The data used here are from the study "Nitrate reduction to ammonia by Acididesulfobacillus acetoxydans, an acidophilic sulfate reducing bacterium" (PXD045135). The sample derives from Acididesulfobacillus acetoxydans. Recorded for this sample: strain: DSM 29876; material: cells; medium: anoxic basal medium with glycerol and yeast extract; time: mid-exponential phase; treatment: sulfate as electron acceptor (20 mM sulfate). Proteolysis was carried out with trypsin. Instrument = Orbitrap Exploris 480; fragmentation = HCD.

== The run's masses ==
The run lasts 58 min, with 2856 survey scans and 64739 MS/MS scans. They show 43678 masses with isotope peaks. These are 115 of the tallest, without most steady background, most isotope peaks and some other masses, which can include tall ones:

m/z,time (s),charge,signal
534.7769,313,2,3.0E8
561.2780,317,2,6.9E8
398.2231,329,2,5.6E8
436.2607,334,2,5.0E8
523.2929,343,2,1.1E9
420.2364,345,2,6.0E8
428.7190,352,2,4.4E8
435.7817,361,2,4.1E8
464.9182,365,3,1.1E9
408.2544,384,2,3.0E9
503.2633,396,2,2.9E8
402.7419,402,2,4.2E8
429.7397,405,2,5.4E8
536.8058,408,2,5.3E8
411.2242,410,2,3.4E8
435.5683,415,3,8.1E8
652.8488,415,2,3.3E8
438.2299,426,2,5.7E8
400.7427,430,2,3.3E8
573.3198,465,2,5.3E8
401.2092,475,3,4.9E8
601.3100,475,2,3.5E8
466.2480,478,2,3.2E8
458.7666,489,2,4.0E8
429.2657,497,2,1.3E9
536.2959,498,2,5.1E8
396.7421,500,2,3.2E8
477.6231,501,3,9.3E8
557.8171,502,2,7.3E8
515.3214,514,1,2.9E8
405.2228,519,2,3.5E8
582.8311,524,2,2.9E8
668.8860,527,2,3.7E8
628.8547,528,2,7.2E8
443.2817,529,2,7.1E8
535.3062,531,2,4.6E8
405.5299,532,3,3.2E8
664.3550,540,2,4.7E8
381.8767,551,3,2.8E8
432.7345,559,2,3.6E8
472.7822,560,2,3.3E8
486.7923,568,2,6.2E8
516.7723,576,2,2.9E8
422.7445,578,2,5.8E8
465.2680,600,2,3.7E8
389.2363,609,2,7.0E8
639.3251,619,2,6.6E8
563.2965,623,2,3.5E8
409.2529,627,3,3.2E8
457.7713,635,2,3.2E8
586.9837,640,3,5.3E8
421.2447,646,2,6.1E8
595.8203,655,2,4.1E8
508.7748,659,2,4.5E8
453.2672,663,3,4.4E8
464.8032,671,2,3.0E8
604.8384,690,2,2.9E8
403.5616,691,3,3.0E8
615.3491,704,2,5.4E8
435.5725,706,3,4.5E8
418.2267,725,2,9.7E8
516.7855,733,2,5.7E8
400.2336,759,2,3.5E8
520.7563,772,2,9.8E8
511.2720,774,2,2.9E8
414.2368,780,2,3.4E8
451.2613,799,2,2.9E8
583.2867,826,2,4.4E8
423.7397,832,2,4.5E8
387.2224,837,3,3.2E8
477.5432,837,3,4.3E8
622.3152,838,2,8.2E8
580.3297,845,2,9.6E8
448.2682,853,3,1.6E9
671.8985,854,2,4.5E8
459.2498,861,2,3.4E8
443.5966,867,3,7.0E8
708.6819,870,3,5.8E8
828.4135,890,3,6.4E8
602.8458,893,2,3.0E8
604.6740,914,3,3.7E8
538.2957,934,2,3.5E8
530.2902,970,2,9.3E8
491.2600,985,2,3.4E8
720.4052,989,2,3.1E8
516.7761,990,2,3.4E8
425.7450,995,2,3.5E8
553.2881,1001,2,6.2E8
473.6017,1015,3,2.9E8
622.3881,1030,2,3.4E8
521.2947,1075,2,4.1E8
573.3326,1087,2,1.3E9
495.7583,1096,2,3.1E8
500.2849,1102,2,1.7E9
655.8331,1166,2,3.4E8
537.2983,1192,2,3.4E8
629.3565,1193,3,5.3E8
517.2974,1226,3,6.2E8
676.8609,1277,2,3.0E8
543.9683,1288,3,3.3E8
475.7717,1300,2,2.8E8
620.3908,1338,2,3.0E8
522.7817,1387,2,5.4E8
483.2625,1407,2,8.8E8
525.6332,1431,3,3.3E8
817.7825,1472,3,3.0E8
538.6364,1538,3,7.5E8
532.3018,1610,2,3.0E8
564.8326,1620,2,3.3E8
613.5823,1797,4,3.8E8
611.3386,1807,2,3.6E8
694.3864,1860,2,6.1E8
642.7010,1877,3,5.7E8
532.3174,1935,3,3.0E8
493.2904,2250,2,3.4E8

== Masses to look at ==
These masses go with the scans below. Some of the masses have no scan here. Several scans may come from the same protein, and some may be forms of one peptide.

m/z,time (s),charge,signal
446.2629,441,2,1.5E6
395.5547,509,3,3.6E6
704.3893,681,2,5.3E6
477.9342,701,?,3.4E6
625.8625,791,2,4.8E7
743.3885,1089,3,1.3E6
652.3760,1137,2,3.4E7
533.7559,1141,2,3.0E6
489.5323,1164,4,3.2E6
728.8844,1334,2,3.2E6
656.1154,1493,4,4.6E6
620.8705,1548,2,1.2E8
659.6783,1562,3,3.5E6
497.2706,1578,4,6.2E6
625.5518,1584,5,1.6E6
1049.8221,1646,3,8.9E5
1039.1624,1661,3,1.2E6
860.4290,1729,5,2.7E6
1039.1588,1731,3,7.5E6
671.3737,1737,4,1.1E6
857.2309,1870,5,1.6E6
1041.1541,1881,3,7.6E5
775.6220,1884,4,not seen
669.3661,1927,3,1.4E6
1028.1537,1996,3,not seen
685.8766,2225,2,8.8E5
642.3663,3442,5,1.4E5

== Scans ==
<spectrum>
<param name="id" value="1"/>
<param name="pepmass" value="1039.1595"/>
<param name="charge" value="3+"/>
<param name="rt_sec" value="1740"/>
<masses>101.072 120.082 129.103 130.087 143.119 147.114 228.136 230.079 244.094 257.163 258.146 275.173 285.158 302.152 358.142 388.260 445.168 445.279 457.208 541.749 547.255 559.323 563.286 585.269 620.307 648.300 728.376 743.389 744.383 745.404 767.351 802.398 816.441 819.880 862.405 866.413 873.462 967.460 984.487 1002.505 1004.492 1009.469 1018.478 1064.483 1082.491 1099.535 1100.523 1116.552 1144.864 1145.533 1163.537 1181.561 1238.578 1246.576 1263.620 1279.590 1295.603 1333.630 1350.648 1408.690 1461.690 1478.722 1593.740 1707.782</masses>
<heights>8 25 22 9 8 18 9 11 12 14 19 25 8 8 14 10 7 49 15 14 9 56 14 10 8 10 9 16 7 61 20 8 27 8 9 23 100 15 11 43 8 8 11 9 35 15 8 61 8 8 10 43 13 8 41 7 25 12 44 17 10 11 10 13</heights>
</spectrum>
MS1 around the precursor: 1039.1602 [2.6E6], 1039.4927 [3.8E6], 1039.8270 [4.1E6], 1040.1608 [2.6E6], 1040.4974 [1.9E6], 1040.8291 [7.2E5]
Assigned peaks:
y8: 873.462
y10: 1116.552
y6: 745.404
y5: 559.323
y4: 445.279
y12: 1350.648
y9: 1002.505
b11: 1181.561
y11: 1263.620
b10: 1082.491
y7: 816.441
y2: 275.173
b13: 1295.603
imm. F: 120.082
b8: 866.413
y1-H2O: 129.103
b7: 767.351
y2-NH3: 258.146
y1: 147.114
b14: 1408.690
b9: 967.460
y2-H2O: 257.163
b10²⁺: 541.749
b5: 563.286
y15: 1707.782
b12: 1238.578
int(DQ): 244.094
y12-NH3: 1333.630
int(ND): 230.079
y9-H2O: 984.487
y13: 1478.722
y13-NH3: 1461.690
y14: 1593.740
y3: 388.260
b13²⁺: 648.300
b11-H2O: 1163.537
b10-H2O: 1064.483
y6-NH3: 728.376
int(IN): 228.136
y1-NH3: 130.087
b3-H2O: 302.152
imm. Q: 101.072
int(GIN): 285.158
b6: 620.307
int(NDQS): 445.168
Rank 1: ATFKDGM[Oxidation]VTDVGGINDQSFNEGAWNGLQK (confidence 99%)

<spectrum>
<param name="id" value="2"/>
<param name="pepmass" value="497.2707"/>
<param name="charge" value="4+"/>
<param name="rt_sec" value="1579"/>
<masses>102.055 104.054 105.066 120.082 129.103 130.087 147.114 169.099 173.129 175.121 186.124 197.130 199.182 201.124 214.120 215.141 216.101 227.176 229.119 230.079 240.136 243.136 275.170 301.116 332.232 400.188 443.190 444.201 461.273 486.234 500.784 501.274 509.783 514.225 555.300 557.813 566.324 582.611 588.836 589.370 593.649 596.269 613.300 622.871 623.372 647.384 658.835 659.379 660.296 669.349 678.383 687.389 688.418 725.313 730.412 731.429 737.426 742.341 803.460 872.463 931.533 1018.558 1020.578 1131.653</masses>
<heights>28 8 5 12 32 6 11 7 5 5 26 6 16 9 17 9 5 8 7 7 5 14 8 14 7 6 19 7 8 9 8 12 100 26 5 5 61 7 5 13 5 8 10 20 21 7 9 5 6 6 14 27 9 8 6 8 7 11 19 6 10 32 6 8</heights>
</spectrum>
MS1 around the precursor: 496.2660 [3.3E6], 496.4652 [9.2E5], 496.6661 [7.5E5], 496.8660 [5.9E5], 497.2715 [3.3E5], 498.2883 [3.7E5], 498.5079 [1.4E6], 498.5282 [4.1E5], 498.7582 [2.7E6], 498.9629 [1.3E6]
Assigned peaks:
y9²⁺: 509.783
y10²⁺: 566.324
y9: 1018.558
y1-H2O: 129.103
imm. E: 102.055
y12²⁺: 687.389
a2: 186.124
b5: 514.225
y11²⁺ iso1: 623.372
y11²⁺: 622.871
b4: 443.190
y7: 803.460
b2: 214.120
int(LI-CO): 199.182
int(NDA): 301.116
y12-H2O²⁺: 678.383
int(EL): 243.136
y5: 589.370
y9-NH3²⁺: 501.274
y1: 147.114
b7: 742.341
b6: 613.300
y8: 931.533
int(EL-CO): 215.141
int(IS): 201.124
a5: 486.234
y10: 1131.653
b6-NH3: 596.269
y4: 461.273
int(LI): 227.176
b7-NH3: 725.313
y9-H2O²⁺: 500.784
int(ND): 230.079
y3: 332.232
int(VE): 229.119
int(VNDA): 400.188
y5³⁺: 197.130
y1-NH3: 130.087
y10-NH3²⁺: 557.813
int(SQ): 216.101
int(IS-CO): 173.129
Rank 1: NVNDAVELISQDVKEGKK (confidence 99%)

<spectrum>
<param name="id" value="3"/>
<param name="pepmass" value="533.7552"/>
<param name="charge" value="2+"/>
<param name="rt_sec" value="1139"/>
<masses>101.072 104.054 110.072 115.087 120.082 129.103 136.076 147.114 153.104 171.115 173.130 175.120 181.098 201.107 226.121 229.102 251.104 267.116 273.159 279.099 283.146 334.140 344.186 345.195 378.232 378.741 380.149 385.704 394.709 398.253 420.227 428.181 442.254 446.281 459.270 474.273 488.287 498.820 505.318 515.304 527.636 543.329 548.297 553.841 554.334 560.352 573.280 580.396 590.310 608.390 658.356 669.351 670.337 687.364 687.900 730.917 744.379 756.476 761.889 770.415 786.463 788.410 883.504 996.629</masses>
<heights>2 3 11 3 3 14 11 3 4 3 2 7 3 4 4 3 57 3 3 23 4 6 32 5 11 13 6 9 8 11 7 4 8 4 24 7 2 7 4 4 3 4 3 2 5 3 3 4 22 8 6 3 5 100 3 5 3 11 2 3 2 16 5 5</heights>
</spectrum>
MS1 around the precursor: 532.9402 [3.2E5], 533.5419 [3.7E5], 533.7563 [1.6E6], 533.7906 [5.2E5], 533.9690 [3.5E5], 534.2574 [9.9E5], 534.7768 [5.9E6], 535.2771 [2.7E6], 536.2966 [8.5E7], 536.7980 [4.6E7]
Assigned peaks:
y6: 687.364
a2: 251.104
y6²⁺: 344.186
y4: 459.270
b2: 279.099
y5: 590.310
y7: 788.410
imm. Y: 136.076
y7-H2O²⁺: 385.704
y7²⁺: 394.709
y1: 175.120
b3: 380.149
y6-NH3: 670.337
int(PM-CO): 201.107
imm. M: 104.054
y5-NH3: 573.280
int(PM): 229.102
int(GL): 171.115
Rank 1: DYTPMGLNR (confidence 99%)
Apparently also in the isolation window: QRLPLPQSDPDPKDSRPAL (4+, m/z 533.29): b3 398.253, y5 543.329, b5 608.390, y6 658.356, y8 883.504

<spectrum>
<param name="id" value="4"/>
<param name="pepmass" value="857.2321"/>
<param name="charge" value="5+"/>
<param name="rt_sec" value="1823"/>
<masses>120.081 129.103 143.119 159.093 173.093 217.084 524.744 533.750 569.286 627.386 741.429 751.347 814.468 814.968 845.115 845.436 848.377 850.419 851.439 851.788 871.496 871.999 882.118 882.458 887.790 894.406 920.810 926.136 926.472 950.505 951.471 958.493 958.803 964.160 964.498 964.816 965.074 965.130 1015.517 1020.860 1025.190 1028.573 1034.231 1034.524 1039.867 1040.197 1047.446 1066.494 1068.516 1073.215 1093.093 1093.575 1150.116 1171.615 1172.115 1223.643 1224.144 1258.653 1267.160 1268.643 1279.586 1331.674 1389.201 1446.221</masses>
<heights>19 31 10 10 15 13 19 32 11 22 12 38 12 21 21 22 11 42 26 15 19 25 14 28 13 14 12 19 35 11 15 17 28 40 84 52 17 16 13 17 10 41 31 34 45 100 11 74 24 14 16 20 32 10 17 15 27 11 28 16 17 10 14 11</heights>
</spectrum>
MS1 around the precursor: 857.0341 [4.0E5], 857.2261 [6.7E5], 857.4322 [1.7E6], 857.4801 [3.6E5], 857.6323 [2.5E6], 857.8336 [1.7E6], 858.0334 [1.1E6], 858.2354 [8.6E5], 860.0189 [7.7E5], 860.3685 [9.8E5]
Assigned peaks:
y29³⁺ iso1: 1040.197
y26³⁺ iso1: 964.498
b10: 1066.494
y29³⁺: 1039.867
b8: 850.419
y19²⁺: 1028.573
y26³⁺: 964.160
b7: 751.347
y25³⁺ iso1: 926.472
b10²⁺: 533.750
y21²⁺: 1150.116
y1-H2O: 129.103
y23²⁺: 1267.160
y22²⁺ iso1: 1224.144
y16²⁺ iso1: 871.999
y6: 627.386
y23³⁺: 845.115
y15²⁺ iso1: 814.968
y16²⁺: 871.496
imm. F: 120.081
b10-H2O²⁺: 524.744
y25³⁺: 926.136
y28³⁺: 1020.860
b13: 1279.586
y20²⁺: 1093.093
b2: 173.093
b9: 951.471
y22²⁺: 1223.643
y24³⁺: 887.790
int(TD): 217.084
y15²⁺: 814.468
y7: 741.429
y23-NH3²⁺: 1258.653
imm. W: 159.093
Rank 1: ATFKDGMVTDVGGINDQSFNEGAWNGLQKFGQKNPGVQVK (confidence 99%)

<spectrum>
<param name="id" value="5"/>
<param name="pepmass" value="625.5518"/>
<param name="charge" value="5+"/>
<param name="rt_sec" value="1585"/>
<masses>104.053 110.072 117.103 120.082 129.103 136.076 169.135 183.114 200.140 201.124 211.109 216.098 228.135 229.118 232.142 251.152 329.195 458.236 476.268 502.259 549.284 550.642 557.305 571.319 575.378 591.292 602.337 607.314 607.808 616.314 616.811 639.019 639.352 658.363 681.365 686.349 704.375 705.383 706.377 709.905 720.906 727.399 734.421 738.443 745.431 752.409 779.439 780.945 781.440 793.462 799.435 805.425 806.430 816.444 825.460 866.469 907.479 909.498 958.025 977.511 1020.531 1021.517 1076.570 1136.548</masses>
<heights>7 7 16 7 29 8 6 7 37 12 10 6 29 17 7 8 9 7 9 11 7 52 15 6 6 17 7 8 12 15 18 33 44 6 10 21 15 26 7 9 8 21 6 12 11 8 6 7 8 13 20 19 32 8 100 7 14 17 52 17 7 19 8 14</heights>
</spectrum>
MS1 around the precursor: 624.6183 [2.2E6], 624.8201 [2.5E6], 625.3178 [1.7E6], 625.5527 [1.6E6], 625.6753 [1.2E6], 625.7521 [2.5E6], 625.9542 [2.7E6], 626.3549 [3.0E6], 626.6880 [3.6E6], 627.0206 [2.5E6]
Assigned peaks:
y16²⁺: 958.025
y16³⁺ iso1: 639.352
a2: 200.140
y16³⁺: 639.019
y1-H2O: 129.103
b2: 228.135
y15²⁺: 909.498
y6: 738.443
b2-NH3: 211.109
imm. Y: 136.076
y5: 575.378
y13²⁺: 779.439
Rank 1: VQQDIIDGKIVPPYNKATYNKYLTTLK (confidence 90%)
Apparently also in the isolation window: AIHALVEDQVLEVEPGR (3+, m/z 625.67): y2 232.142, y3 329.195, y4 458.236, y5 557.305, y6 686.349, b7 734.421, y7 799.435, b9 977.511

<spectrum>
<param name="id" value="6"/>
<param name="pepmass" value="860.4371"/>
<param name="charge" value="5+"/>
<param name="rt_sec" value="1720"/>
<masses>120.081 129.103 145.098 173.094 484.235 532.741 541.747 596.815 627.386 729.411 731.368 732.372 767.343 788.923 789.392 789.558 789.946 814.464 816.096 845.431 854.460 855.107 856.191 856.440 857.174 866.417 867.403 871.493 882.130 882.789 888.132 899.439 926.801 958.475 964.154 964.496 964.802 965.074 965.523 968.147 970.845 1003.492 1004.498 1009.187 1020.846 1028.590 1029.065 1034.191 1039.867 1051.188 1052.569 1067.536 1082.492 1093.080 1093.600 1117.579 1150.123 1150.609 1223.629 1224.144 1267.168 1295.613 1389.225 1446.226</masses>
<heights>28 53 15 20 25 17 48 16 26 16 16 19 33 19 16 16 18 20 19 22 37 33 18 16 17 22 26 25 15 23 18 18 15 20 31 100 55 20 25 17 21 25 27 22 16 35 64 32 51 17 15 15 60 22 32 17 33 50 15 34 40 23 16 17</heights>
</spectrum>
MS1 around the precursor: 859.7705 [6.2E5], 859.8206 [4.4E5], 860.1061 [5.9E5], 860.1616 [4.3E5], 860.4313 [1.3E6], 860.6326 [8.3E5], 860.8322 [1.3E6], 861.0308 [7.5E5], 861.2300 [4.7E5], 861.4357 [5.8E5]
Compared with scan 4, the neutral mass is about 16.02 Da heavier. Recurring here: scan 4's y16²⁺, y20²⁺, y21²⁺, y22²⁺, y23²⁺, y26³⁺, y28³⁺ and y29³⁺. Moved by the same mass: scan 4's b13 to 1295.613.
Assigned peaks:
y26³⁺ iso1: 964.496
b10: 1082.492
y1-H2O: 129.103
y29³⁺: 1039.867
b10²⁺: 541.747
y23²⁺: 1267.168
y21²⁺: 1150.123
b7: 767.343
y26³⁺: 964.154
imm. F: 120.081
y6: 627.386
b9²⁺: 484.235
y16²⁺: 871.493
b13: 1295.613
y20²⁺: 1093.080
b8: 866.417
y15²⁺: 814.464
b2: 173.094
y22³⁺: 816.096
b10-H2O²⁺: 532.741
y28³⁺: 1020.846
y13²⁺: 729.411
y22²⁺: 1223.629
a2: 145.098
Rank 1: ATFKDGM[Oxidation]VTDVGGINDQSFNEGAWNGLQKFGQKNPGVQVK (confidence 90%)

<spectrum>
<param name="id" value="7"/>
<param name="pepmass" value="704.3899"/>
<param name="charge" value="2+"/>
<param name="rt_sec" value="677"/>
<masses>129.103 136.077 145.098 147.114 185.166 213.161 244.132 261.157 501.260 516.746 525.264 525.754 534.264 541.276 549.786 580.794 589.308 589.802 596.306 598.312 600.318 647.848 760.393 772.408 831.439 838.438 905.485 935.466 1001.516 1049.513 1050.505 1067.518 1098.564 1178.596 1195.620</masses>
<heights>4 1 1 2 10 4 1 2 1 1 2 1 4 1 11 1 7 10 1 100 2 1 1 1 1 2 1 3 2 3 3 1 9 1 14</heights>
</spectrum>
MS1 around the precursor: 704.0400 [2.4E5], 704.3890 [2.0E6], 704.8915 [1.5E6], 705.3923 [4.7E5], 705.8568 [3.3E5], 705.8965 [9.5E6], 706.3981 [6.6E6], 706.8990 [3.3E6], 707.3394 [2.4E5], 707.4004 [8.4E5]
Assigned peaks:
y10²⁺: 598.312
y10: 1195.620
y9²⁺: 549.786
a2: 185.166
y10-NH3²⁺: 589.802
y9: 1098.564
y10-H2O²⁺: 589.308
y1-H2O: 129.103
b2: 213.161
y2: 261.157
y4: 525.264
y1: 147.114
y8: 1001.516
int(PPYNK): 600.318
y11²⁺: 647.848
imm. Y: 136.077
y8²⁺: 501.260
y9-NH3²⁺: 541.276
y5: 596.306
y10-NH3: 1178.596
y2-NH3: 244.132
Rank 1: IVPPYNKATYNK (confidence 99%)

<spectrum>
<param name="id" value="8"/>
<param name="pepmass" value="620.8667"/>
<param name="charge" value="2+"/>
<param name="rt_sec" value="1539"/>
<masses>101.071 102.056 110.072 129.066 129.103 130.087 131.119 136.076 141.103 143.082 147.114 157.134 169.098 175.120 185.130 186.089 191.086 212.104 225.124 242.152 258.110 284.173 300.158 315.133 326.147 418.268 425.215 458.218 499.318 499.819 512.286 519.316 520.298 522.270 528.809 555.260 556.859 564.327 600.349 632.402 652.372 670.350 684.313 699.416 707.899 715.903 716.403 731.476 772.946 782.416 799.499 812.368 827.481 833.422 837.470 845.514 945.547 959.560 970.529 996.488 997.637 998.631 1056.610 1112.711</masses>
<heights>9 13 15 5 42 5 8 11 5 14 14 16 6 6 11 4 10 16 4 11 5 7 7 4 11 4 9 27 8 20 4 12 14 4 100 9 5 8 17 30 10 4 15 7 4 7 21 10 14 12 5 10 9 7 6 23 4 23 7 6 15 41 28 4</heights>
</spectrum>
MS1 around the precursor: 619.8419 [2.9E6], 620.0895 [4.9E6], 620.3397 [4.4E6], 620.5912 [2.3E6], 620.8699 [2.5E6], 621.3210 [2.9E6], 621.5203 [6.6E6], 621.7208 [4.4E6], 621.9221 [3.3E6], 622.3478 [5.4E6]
Assigned peaks:
y10²⁺: 528.809
y1-H2O: 129.103
y6: 632.402
y10: 1056.610
y9: 959.560
y8: 845.514
a2: 157.134
y1: 147.114
y10-NH3²⁺: 520.298
y5: 519.316
b2: 185.130
int(PNN): 326.147
y7: 731.476
int(PNNV): 425.215
y11²⁺: 564.327
y1-NH3: 130.087
y4: 418.268
Rank 1: LAPNNVLTSALK (confidence 99%)
Apparently also in the isolation window: RWDPEQVEEEKIPALGTKYYSADIHK (5+, m/z 621.32): y2 284.173, b3 458.218, y4 512.286, b5 684.313, b6 812.368, y7 833.422, y8 996.488

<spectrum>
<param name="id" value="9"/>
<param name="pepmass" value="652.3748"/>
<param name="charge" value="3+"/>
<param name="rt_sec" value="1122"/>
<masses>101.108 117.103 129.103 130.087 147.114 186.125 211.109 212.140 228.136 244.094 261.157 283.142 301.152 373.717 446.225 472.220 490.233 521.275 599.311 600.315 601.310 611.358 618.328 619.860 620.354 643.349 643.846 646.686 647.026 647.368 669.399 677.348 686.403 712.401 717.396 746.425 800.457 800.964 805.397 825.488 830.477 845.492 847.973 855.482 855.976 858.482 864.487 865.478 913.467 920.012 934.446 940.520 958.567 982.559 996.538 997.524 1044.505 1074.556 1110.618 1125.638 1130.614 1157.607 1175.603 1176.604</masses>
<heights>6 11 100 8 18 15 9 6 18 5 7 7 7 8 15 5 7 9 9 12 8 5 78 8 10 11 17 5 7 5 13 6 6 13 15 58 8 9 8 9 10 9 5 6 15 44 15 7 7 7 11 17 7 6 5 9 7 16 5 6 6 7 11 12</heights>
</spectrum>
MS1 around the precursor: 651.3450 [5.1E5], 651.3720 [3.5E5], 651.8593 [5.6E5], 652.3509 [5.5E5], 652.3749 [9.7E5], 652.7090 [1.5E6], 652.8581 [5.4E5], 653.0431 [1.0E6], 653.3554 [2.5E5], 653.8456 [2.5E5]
Assigned peaks:
y1-H2O: 129.103
y5: 618.328
y1: 147.114
b8: 940.520
y6: 717.396
y15²⁺: 864.487
b12²⁺: 669.399
b6: 712.401
y7: 830.477
b5: 599.311
b9: 997.524
y4: 521.275
b7: 825.488
b11²⁺: 619.860
y5-NH3: 601.310
y1-NH3: 130.087
y2: 261.157
y8: 958.567
precursor-NH3³⁺ iso1: 647.026
y5-NH3²⁺: 301.152
b10: 1125.638
a1: 101.108
y10: 1130.614
int(PPYN): 472.220
b15²⁺: 847.973
b11-NH3²⁺: 611.358
precursor-NH3³⁺: 646.686
Rank 1: KVQQDIIDGKIVPPYNK (confidence 99%)

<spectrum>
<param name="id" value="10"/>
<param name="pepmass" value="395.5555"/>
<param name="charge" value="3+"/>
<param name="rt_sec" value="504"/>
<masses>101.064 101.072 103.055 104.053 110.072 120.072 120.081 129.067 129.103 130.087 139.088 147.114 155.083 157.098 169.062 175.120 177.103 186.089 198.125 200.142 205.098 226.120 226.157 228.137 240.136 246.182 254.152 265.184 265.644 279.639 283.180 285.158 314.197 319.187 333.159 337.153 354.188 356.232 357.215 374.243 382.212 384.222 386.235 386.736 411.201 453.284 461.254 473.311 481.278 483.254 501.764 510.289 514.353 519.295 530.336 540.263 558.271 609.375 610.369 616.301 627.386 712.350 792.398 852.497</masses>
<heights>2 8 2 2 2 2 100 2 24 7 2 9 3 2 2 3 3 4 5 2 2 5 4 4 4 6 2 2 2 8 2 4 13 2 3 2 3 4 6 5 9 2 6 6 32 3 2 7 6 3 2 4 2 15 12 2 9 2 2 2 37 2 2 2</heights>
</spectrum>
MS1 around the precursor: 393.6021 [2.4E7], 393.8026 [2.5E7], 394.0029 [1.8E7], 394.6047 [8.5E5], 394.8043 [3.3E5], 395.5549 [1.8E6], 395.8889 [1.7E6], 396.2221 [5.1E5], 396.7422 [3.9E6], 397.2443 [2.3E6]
Assigned peaks:
imm. F: 120.081
y6: 627.386
int(GQKN[Ammonia-loss]): 411.201
y1-H2O: 129.103
y10²⁺: 519.295
y6²⁺: 314.197
y5: 530.336
y1: 147.114
int(PGVQ): 382.212
b5: 558.271
imm. Q: 101.072
b5²⁺: 279.639
y4: 473.311
y1-NH3: 130.087
int(PGVQV): 481.278
y3-NH3: 357.215
y2: 246.182
int(KN[Ammonia-loss]): 226.120
y3: 374.243
int(KN[Ammonia-loss]-CO): 198.125
int(GQ): 186.089
y3-H2O: 356.232
int(GVQ): 285.158
int(VQ): 228.137
int(PG): 155.083
b3: 333.159
y7-NH3²⁺: 354.188
a2: 177.103
b4: 461.254
b7: 712.350
int(PGV): 254.152
b2: 205.098
int(VQ-CO): 200.142
y8: 852.497
int(GV): 157.098
b5-H2O: 540.263
Rank 1: FGQKN[Ammonia-loss]PGVQVK (confidence 90%)

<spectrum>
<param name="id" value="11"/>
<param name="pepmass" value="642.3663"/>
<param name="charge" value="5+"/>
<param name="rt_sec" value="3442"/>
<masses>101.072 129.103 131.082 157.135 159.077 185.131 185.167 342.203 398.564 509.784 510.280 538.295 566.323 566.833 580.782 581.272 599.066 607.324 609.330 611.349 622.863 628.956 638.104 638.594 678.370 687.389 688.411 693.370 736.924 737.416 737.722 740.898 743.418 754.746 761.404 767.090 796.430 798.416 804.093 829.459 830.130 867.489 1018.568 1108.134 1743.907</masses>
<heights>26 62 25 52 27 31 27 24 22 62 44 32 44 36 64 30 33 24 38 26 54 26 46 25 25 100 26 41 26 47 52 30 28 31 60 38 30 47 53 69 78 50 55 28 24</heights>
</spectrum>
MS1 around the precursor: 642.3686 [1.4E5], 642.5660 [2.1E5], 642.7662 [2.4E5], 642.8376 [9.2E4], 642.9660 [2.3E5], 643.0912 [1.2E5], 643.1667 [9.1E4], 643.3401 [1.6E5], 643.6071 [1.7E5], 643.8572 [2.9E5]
Relative to scan 2, this peptide measures about 1221.74 Da heavier. Shared peaks include scan 2's y9, y9²⁺, y10²⁺, y11²⁺ and y12²⁺.
Assigned peaks:
y12²⁺: 687.389
y23³⁺: 829.459
y1-H2O: 129.103
y9²⁺: 509.784
y9: 1018.568
y11²⁺: 622.863
a2: 157.135
b5: 510.280
y10²⁺: 566.323
b6: 609.330
b2: 185.131
y13²⁺: 736.924
imm. Q: 101.072
y12-H2O²⁺: 678.370
int(VEL): 342.203
Rank 1: LAPNNVLTSALKNVNDAVELISQDVKEGKK (confidence 90%)

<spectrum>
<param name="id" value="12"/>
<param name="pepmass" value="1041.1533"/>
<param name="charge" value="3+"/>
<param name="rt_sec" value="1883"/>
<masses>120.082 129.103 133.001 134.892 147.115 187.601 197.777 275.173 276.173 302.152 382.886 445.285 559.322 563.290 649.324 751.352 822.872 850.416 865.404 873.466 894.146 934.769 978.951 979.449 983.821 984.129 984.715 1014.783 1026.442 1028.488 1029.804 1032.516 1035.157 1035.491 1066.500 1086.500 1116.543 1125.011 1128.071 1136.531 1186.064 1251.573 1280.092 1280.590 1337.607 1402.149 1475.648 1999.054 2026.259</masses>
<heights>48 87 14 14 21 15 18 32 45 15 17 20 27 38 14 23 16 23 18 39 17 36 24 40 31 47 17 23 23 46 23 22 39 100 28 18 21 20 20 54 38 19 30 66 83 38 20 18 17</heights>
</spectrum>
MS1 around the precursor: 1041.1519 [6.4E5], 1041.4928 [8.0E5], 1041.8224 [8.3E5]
Assigned peaks:
precursor-NH3³⁺: 1035.491
y1-H2O: 129.103
y25²⁺: 1337.607
y24²⁺ iso1: 1280.590
y21²⁺: 1136.531
imm. F: 120.082
y19²⁺: 1028.488
int(FK): 276.173
y18²⁺ iso1: 979.449
y8: 873.466
precursor-H2O³⁺: 1035.157
y22²⁺: 1186.064
b5: 563.290
y26³⁺: 934.769
y2: 275.173
y24²⁺: 1280.092
b10: 1066.500
y5: 559.322
y18²⁺: 978.951
b8: 850.416
b7: 751.352
y1: 147.115
y10: 1116.543
y4: 445.285
b21²⁺: 1125.011
y23²⁺: 1251.573
y15²⁺: 865.404
b3-H2O: 302.152
Rank 1: ATFKDGMVTDVGGINDQSFNEGAWNGLQK, carrying a sodium ion in place of a proton (+21.982 Da) at an undetermined site (confidence 40%)

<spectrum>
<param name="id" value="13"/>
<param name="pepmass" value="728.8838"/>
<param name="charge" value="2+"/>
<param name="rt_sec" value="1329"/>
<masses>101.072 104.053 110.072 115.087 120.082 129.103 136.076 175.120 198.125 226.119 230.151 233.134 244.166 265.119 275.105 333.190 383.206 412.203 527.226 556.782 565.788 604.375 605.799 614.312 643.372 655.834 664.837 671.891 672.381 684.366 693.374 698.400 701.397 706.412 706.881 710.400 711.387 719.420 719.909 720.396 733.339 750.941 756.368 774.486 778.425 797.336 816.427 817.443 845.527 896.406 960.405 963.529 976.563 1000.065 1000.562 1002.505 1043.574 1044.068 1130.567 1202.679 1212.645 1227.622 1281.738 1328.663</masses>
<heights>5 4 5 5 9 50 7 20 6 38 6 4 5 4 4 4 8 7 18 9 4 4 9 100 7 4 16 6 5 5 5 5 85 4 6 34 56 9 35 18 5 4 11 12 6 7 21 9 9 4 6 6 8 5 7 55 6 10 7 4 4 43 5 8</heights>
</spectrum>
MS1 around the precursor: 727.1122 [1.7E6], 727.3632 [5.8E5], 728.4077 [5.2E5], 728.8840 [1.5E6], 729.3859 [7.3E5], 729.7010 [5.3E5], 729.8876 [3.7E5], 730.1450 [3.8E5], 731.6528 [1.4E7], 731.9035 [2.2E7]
Assigned peaks:
y11²⁺: 614.312
y7: 701.397
y9: 1002.505
y11: 1227.622
int(PQ): 226.119
y8: 816.427
y1: 175.120
int(PQWD): 527.226
y12²⁺: 664.837
b6: 756.368
y11-NH3²⁺: 605.799
y10-H2O²⁺: 556.782
y12: 1328.663
y10: 1130.567
int(PQW): 412.203
b2: 230.151
int(PQ-CO): 198.125
imm. Q: 101.072
y7-NH3: 684.366
y12-H2O²⁺: 655.834
y10²⁺: 565.788
y3: 333.190
Rank 1: KTPQWDPSALTGR (confidence 99%)

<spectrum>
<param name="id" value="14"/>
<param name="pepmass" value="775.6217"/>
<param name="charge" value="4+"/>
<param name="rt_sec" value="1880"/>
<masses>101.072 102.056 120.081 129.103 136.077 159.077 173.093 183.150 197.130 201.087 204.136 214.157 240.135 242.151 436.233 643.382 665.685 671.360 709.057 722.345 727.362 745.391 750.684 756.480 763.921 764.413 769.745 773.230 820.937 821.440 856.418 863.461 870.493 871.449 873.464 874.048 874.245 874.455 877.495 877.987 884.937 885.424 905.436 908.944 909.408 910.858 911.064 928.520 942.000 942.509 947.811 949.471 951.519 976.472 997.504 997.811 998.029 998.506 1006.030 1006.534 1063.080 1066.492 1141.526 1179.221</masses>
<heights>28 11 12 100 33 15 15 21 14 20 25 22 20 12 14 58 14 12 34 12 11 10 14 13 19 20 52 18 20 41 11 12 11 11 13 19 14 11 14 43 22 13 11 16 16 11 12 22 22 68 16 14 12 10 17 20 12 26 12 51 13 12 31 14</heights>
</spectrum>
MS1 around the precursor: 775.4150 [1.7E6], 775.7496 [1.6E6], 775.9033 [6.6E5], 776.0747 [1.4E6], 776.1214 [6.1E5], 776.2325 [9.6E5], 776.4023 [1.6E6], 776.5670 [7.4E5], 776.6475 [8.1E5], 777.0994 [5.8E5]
Assigned peaks:
y1-H2O: 129.103
imm. Q: 101.072
b2: 173.093
y8: 873.464
imm. F: 120.081
b10: 1066.492
imm. E: 102.056
y27³⁺: 976.472
Rank 1: ATFKDGMVTDVGGINDQSFNEGAWNGLQK (confidence 60%)

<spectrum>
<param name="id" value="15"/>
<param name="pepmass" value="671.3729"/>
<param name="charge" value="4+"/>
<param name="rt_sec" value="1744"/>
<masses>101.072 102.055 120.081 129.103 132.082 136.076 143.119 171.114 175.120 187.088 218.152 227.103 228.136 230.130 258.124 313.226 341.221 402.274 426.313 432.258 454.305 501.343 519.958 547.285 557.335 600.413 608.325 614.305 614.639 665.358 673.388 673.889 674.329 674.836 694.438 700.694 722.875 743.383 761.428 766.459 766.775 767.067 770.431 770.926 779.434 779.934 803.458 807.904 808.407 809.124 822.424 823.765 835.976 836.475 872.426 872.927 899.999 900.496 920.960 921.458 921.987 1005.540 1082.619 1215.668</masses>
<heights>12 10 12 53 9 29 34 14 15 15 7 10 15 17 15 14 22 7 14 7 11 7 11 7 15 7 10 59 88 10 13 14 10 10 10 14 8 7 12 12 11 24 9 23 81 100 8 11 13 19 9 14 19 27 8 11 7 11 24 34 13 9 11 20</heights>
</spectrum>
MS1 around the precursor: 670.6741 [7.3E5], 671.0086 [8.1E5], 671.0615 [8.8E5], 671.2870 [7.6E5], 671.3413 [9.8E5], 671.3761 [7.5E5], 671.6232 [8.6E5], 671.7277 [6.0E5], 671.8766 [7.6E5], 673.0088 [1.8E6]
Assigned peaks:
y14²⁺ iso1: 779.934
y14²⁺: 779.434
y1-H2O: 129.103
imm. Y: 136.076
y14-NH3²⁺: 770.926
y11: 1215.668
y22³⁺: 809.124
a2: 230.130
y5: 557.335
b2: 258.124
imm. Q: 101.072
y14³⁺: 519.958
y17²⁺ iso1: 900.496
y11²⁺: 608.325
imm. E: 102.055
y9: 1005.540
y14-H2O²⁺: 770.431
y17²⁺: 899.999
Rank 1: AWQTLRQPGSTIKPLVDYAPALEK (confidence 90%)

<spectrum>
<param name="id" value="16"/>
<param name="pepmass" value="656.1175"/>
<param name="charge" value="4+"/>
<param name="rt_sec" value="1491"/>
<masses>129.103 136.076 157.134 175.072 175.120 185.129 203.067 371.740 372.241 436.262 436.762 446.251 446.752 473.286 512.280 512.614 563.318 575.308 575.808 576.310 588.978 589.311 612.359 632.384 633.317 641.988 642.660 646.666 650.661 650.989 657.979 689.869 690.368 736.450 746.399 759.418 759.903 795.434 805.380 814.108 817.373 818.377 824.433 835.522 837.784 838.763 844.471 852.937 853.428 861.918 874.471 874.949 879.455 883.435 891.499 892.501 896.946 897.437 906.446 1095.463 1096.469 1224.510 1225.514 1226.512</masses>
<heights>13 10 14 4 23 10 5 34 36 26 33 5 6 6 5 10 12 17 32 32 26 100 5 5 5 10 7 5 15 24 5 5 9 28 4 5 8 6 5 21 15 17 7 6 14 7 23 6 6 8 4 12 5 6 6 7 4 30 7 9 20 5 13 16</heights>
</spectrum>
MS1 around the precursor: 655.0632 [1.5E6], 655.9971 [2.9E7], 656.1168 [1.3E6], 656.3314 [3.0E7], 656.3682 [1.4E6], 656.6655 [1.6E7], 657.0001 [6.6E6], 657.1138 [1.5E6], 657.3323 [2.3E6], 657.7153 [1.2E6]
Assigned peaks:
y17²⁺: 844.471
y1-H2O: 129.103
y17³⁺: 563.318
imm. Y: 136.076
y8: 891.499
y8²⁺: 446.251
y15²⁺: 759.418
y8-NH3: 874.471
Rank 1: KVGGQTISYGLKDGGVGIPYTAQAIK (confidence 60%)
Apparently also in the isolation window: SDTERIDYDEIRNLAR (3+, m/z 656.00): y1 175.120, b2 203.067, y4 473.286, b7 817.373, b9 1095.463, b10 1224.510

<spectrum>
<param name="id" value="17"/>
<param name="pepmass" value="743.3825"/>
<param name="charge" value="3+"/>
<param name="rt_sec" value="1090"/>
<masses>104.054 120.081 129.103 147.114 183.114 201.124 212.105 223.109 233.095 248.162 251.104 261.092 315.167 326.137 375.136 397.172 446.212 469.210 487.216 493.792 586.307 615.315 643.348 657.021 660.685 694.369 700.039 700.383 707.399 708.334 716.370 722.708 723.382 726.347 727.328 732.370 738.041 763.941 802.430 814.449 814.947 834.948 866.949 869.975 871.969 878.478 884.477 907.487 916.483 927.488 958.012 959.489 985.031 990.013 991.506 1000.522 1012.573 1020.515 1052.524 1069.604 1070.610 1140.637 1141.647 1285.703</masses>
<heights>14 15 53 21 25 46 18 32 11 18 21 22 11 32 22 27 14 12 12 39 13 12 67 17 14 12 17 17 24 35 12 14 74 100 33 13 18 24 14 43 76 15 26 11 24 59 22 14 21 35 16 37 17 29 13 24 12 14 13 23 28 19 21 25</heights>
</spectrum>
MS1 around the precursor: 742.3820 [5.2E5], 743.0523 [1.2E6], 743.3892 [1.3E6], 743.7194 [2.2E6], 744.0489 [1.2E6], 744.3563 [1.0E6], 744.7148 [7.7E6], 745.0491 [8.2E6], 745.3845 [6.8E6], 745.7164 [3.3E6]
Assigned peaks:
y15²⁺ iso1: 814.947
y1-H2O: 129.103
a2: 201.124
y15²⁺: 814.449
b3-H2O: 326.137
y10 iso1: 1070.610
b4-H2O: 397.172
y16²⁺: 871.969
y19²⁺: 1000.522
y10: 1069.604
y1: 147.114
y11 iso1: 1141.647
y11: 1140.637
y2: 248.162
y13-NH3²⁺: 700.383
y17²⁺: 907.487
y19-H2O²⁺: 991.506
y9: 1012.573
Rank 1: EVDAAN[Deamidated]PNYLAGPNTPNKITK (confidence 60%) / EVDAANPN[Deamidated]YLAGPNTPNKITK (confidence 30%)
The fragments leave the site open.

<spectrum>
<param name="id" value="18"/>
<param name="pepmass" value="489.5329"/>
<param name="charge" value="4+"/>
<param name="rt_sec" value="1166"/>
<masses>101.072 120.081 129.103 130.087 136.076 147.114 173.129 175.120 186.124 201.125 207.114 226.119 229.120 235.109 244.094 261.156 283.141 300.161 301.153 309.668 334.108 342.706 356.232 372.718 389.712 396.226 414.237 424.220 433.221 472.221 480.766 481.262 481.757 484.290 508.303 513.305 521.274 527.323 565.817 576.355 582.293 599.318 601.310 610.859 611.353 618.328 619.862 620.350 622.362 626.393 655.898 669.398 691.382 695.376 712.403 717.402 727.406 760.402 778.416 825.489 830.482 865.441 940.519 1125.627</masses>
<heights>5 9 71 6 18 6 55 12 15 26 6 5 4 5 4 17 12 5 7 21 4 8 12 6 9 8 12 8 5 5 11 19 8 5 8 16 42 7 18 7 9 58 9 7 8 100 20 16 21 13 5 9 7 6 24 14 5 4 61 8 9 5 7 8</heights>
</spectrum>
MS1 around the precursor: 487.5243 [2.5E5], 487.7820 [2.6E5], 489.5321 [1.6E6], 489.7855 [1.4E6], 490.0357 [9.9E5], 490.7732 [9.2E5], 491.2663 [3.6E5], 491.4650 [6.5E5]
Same neutral mass as scan 9, in a different charge state. Recurring here: scan 9's b11²⁺, b12²⁺, y1, y2, y4, y5, y6 and y7.
Assigned peaks:
y5: 618.328
y1-H2O: 129.103
b5: 599.318
y4: 521.274
int(DI-CO): 201.125
b6: 712.403
y11²⁺: 622.362
y5²⁺: 309.668
b11²⁺: 619.862
y10²⁺: 565.817
imm. Y: 136.076
y2: 261.156
int(GK): 186.124
y6: 717.402
int(IDGK): 414.237
b3: 356.232
y7: 830.482
b12²⁺: 669.398
b5-NH3: 582.293
b11-NH3²⁺: 611.353
y3: 424.220
b7: 825.489
y9²⁺: 508.303
b10: 1125.627
b11-H2O²⁺: 610.859
b8: 940.519
y5-NH3²⁺: 301.153
y1: 147.114
y1-NH3: 130.087
b6-NH3: 695.376
int(PPYN): 472.221
b5²⁺: 300.161
imm. Q: 101.072
y13-H2O²⁺: 727.406
b4: 484.290
int(QD): 244.094
int(DI): 229.120
Rank 1: KVQQDIIDGKIVPPYNK (confidence 99%)

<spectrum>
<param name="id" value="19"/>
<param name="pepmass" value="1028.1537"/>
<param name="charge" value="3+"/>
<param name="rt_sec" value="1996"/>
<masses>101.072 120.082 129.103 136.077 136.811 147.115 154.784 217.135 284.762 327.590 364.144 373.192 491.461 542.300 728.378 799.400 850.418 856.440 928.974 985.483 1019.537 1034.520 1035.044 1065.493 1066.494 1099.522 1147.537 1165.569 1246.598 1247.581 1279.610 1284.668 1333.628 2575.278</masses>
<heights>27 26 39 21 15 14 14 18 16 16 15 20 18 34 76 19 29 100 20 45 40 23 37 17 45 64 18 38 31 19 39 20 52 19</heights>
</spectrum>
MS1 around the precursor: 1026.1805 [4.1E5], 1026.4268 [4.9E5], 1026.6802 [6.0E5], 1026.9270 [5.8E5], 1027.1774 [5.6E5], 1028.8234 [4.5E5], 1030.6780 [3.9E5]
Assigned peaks:
y8: 856.440
y6: 728.378
y10: 1099.522
y12: 1333.628
b10: 1066.494
y9: 985.483
b13: 1279.610
y1-H2O: 129.103
b11: 1165.569
y5: 542.300
y11: 1246.598
b8: 850.418
imm. Q: 101.072
imm. F: 120.082
y1: 147.115
Rank 1: ATFKDGMVTDVGGINDQSFNEGAWN[Ammonia-loss]GLQK (confidence 25%) / ATFKDGMVTDVGGINDQSFNEGAWNGLQ[Ammonia-loss]K (confidence 15%)
The fragments leave the site open.

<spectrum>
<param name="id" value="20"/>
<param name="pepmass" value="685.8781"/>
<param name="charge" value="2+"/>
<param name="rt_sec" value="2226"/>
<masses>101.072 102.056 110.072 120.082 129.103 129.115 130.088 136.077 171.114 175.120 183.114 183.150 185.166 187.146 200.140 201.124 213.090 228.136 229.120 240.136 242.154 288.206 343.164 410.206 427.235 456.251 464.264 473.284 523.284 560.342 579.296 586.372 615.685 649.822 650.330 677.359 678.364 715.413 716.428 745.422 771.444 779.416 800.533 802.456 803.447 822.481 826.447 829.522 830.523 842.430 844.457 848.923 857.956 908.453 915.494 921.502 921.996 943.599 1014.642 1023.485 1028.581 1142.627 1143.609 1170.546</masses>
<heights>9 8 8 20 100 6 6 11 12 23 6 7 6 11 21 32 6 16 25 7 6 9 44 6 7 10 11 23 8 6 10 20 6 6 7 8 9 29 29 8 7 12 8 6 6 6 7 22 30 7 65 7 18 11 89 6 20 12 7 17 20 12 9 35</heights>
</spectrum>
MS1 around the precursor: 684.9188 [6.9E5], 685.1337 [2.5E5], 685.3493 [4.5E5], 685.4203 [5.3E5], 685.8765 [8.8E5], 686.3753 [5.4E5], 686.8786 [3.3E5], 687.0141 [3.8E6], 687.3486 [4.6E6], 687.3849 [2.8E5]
Assigned peaks:
y8: 915.494
y7: 844.457
b3: 343.164
a2: 201.124
y6: 715.413
b2: 229.120
y4: 473.284
y1: 175.120
y9: 1028.581
y5: 586.372
y10: 1142.627
b4: 456.251
y2: 288.206
imm. Q: 101.072
precursor-NH3²⁺: 677.359
imm. E: 102.056
y7-H2O: 826.447
imm. R: 129.115
Rank 1: DLNLAEELGQLR (confidence 90%)
Apparently also in the isolation window: AKFDETVDAAFR (2+, m/z 685.34): b2 200.140, y4 464.264, y5 579.296, y6 678.364, y7 779.416, y8 908.453, y9 1023.485, y10 1170.546

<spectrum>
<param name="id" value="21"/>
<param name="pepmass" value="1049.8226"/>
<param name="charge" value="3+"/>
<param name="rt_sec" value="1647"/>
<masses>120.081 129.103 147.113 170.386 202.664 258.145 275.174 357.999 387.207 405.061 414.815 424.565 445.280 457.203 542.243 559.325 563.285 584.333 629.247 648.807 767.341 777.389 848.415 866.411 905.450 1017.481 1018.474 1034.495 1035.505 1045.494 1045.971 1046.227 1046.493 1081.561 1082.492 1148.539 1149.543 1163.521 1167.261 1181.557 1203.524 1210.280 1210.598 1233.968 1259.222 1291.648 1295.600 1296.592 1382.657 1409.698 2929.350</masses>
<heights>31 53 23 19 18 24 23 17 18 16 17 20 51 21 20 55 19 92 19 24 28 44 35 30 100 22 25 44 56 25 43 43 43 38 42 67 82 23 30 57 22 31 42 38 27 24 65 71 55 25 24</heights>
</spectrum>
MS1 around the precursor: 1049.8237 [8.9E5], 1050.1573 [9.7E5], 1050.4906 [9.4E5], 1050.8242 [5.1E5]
Against scan 1, the neutral mass is about 31.99 Da heavier. Shared peaks include that scan's b8, b10, b11, b13, y1, y2, y4 and y5. Moved by the same mass: scan 1's y6 to 777.389, y8 to 905.450, y9 to 1034.495, y10 to 1148.539, y12 to 1382.657.
Assigned peaks:
y8: 905.450
y10 iso1: 1149.543
y10: 1148.539
b13: 1295.600
b11: 1181.557
y9 iso1: 1035.505
y12: 1382.657
y5: 559.325
y1-H2O: 129.103
y4: 445.280
y6: 777.389
y9: 1034.495
b10: 1082.492
imm. F: 120.081
b8: 866.411
b7: 767.341
y2-NH3: 258.145
y2: 275.174
y1: 147.113
y9-NH3: 1017.481
b5: 563.285
Rank 1: ATFKDGM[Oxidation]VTDVGGINDQSFNEGAW[Dioxidation]NGLQK (confidence 90%)

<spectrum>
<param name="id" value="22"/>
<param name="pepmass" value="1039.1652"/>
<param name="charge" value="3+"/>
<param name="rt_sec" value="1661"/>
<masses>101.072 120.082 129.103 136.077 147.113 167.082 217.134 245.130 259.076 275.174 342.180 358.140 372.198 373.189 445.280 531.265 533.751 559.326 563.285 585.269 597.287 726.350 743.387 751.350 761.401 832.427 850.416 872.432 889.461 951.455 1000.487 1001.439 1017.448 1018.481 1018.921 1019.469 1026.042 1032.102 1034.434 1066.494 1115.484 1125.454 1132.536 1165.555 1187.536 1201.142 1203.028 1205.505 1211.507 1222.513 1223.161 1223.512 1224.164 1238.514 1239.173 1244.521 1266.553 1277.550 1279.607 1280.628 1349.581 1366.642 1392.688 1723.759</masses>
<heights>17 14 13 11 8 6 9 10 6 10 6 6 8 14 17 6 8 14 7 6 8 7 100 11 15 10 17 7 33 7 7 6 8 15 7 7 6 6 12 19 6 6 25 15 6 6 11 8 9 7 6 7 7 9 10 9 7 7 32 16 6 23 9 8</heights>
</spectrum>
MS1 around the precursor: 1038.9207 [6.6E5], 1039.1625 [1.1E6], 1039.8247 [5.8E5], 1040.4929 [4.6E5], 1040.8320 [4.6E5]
The same precursor as scan 1. A modification may sit on another residue here, which would move the fragments between the two sites. Recurring here: scan 1's b5, y1, y2, y4 and y5.
Assigned peaks:
y8: 889.461
b13: 1279.607
y10: 1132.536
y12: 1366.642
b10: 1066.494
imm. Q: 101.072
y4: 445.280
b8: 850.416
y9: 1018.481
y6: 761.401
b11: 1165.555
imm. F: 120.082
y5: 559.326
y1-H2O: 129.103
b7: 751.350
y7: 832.427
y2: 275.174
b14: 1392.688
y15: 1723.759
y1: 147.113
b10²⁺: 533.751
b9: 951.455
b5: 563.285
y9-H2O: 1000.487
y8-NH3: 872.432
int(NDQ): 358.140
int(GGIN): 342.180
Rank 1: ATFKDGMVTDVGGINDQSFNEGAW[Oxidation]NGLQK (confidence 90%)

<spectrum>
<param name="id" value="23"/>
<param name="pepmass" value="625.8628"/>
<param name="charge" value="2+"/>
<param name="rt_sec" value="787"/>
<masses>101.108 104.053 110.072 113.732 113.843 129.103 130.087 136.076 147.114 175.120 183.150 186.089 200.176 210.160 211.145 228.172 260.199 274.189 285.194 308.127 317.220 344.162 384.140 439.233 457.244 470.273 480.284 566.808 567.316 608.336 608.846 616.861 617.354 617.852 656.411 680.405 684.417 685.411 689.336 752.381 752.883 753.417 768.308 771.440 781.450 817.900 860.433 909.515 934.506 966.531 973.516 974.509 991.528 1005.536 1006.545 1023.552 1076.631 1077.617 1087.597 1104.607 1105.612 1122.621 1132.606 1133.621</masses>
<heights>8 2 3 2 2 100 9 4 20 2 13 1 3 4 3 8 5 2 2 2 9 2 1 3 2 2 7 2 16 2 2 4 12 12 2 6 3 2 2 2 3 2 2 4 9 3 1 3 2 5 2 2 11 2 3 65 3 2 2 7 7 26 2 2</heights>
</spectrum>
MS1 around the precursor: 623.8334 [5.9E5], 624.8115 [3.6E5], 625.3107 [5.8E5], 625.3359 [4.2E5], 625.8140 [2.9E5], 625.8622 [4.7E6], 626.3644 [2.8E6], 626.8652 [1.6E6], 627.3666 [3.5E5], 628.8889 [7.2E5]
Assigned peaks:
y1-H2O: 129.103
y10: 1023.552
y11: 1122.621
y1: 147.114
y5: 567.316
precursor-NH3²⁺ iso1: 617.852
precursor-NH3²⁺: 617.354
b10: 991.528
y1-NH3: 130.087
y3: 317.220
y7: 781.450
b2: 228.172
a1: 101.108
b11 iso1: 1105.612
b11: 1104.607
y4: 480.284
y6: 680.405
y2: 260.199
y9: 966.531
b8: 771.440
b2-H2O: 210.160
imm. Y: 136.076
precursor-H2O²⁺: 616.861
b2-NH3: 211.145
a2: 200.176
y8: 909.515
int(SYG): 308.127
b9: 934.506
b3: 285.194
y10-H2O: 1005.536
b10-H2O: 973.516
b5: 470.273
int(GQ): 186.089
Rank 1: KVGGQTISYGLK (confidence 99%)

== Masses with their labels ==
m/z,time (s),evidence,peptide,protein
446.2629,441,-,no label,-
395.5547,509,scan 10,FGQKN[Ammonia-loss]PGVQVK,Basic membrane protein (A0A8S0XX55)
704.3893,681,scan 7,IVPPYNKATYNK,Basic membrane protein (A0A8S0XX55)
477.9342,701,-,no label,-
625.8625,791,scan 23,KVGGQTISYGLK,Basic membrane protein (A0A8S0XX55)
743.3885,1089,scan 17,EVDAAN[Deamidated]PNYLAGPNTPNKITK (site uncertain),Penicillin-binding protein 1A (A0A8S0Y3L3)
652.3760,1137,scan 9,KVQQDIIDGKIVPPYNK,Basic membrane protein (A0A8S0XX55)
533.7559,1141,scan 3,DYTPMGLNR,Penicillin-binding protein 1A (A0A8S0Y3L3)
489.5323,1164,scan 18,KVQQDIIDGKIVPPYNK,Basic membrane protein (A0A8S0XX55)
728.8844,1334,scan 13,KTPQWDPSALTGR,Penicillin-binding protein 1A (A0A8S0Y3L3)
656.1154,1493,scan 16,KVGGQTISYGLKDGGVGIPYTAQAIK (uncertain),"Basic membrane protein (A0A8S0XX55), if the peptide is right"
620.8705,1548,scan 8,LAPNNVLTSALK,Basic membrane protein (A0A8S0XX55)
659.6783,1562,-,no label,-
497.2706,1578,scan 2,NVNDAVELISQDVKEGKK,Basic membrane protein (A0A8S0XX55)
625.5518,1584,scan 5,VQQDIIDGKIVPPYNKATYNKYLTTLK,Basic membrane protein (A0A8S0XX55)
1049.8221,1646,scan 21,ATFKDGM[Oxidation]VTDVGGINDQSFNEGAW[Dioxidation]NGLQK,Basic membrane protein (A0A8S0XX55)
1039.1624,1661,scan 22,ATFKDGMVTDVGGINDQSFNEGAW[Oxidation]NGLQK,Basic membrane protein (A0A8S0XX55)
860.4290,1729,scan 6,ATFKDGM[Oxidation]VTDVGGINDQSFNEGAWNGLQKFGQKNPGVQVK,Basic membrane protein (A0A8S0XX55)
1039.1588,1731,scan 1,ATFKDGM[Oxidation]VTDVGGINDQSFNEGAWNGLQK,Basic membrane protein (A0A8S0XX55)
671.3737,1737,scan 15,AWQTLRQPGSTIKPLVDYAPALEK,Penicillin-binding protein 1A (A0A8S0Y3L3)
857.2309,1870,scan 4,ATFKDGMVTDVGGINDQSFNEGAWNGLQKFGQKNPGVQVK,Basic membrane protein (A0A8S0XX55)
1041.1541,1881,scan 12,"ATFKDGMVTDVGGINDQSFNEGAWNGLQK and a sodium ion in place of a proton (+21.982 Da), position not fixed by the fragments (only a guess)","Basic membrane protein (A0A8S0XX55), if the peptide is right"
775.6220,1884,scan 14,ATFKDGMVTDVGGINDQSFNEGAWNGLQK (uncertain),"Basic membrane protein (A0A8S0XX55), if the peptide is right"
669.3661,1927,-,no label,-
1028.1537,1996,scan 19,ATFKDGMVTDVGGINDQSFNEGAWN[Ammonia-loss]GLQK (only a guess),"Basic membrane protein (A0A8S0XX55), if the peptide is right"
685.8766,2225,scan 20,DLNLAEELGQLR,Collagenase-like protease (A0A8S0Y1U2)
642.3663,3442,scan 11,LAPNNVLTSALKNVNDAVELISQDVKEGKK,Basic membrane protein (A0A8S0XX55)

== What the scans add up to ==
- Scans 1, 2, 4, 5, 6, 7, 8, 9, 10, 11, 18, 21, 22 and 23: 10 peptides of Basic membrane protein (DEACI_0588, A0A8S0XX55). These scans cover residues 38-77, 262-302 and 328-355 of its 355 residues. Scans 12, 14, 16 and 19 may belong here too.
- Scans 3, 13, 15 and 17: 4 peptides of Penicillin-binding protein 1A (DEACI_2858, A0A8S0Y3L3). These scans cover residues 47-59, 372-404 and 704-724 of its 887 residues.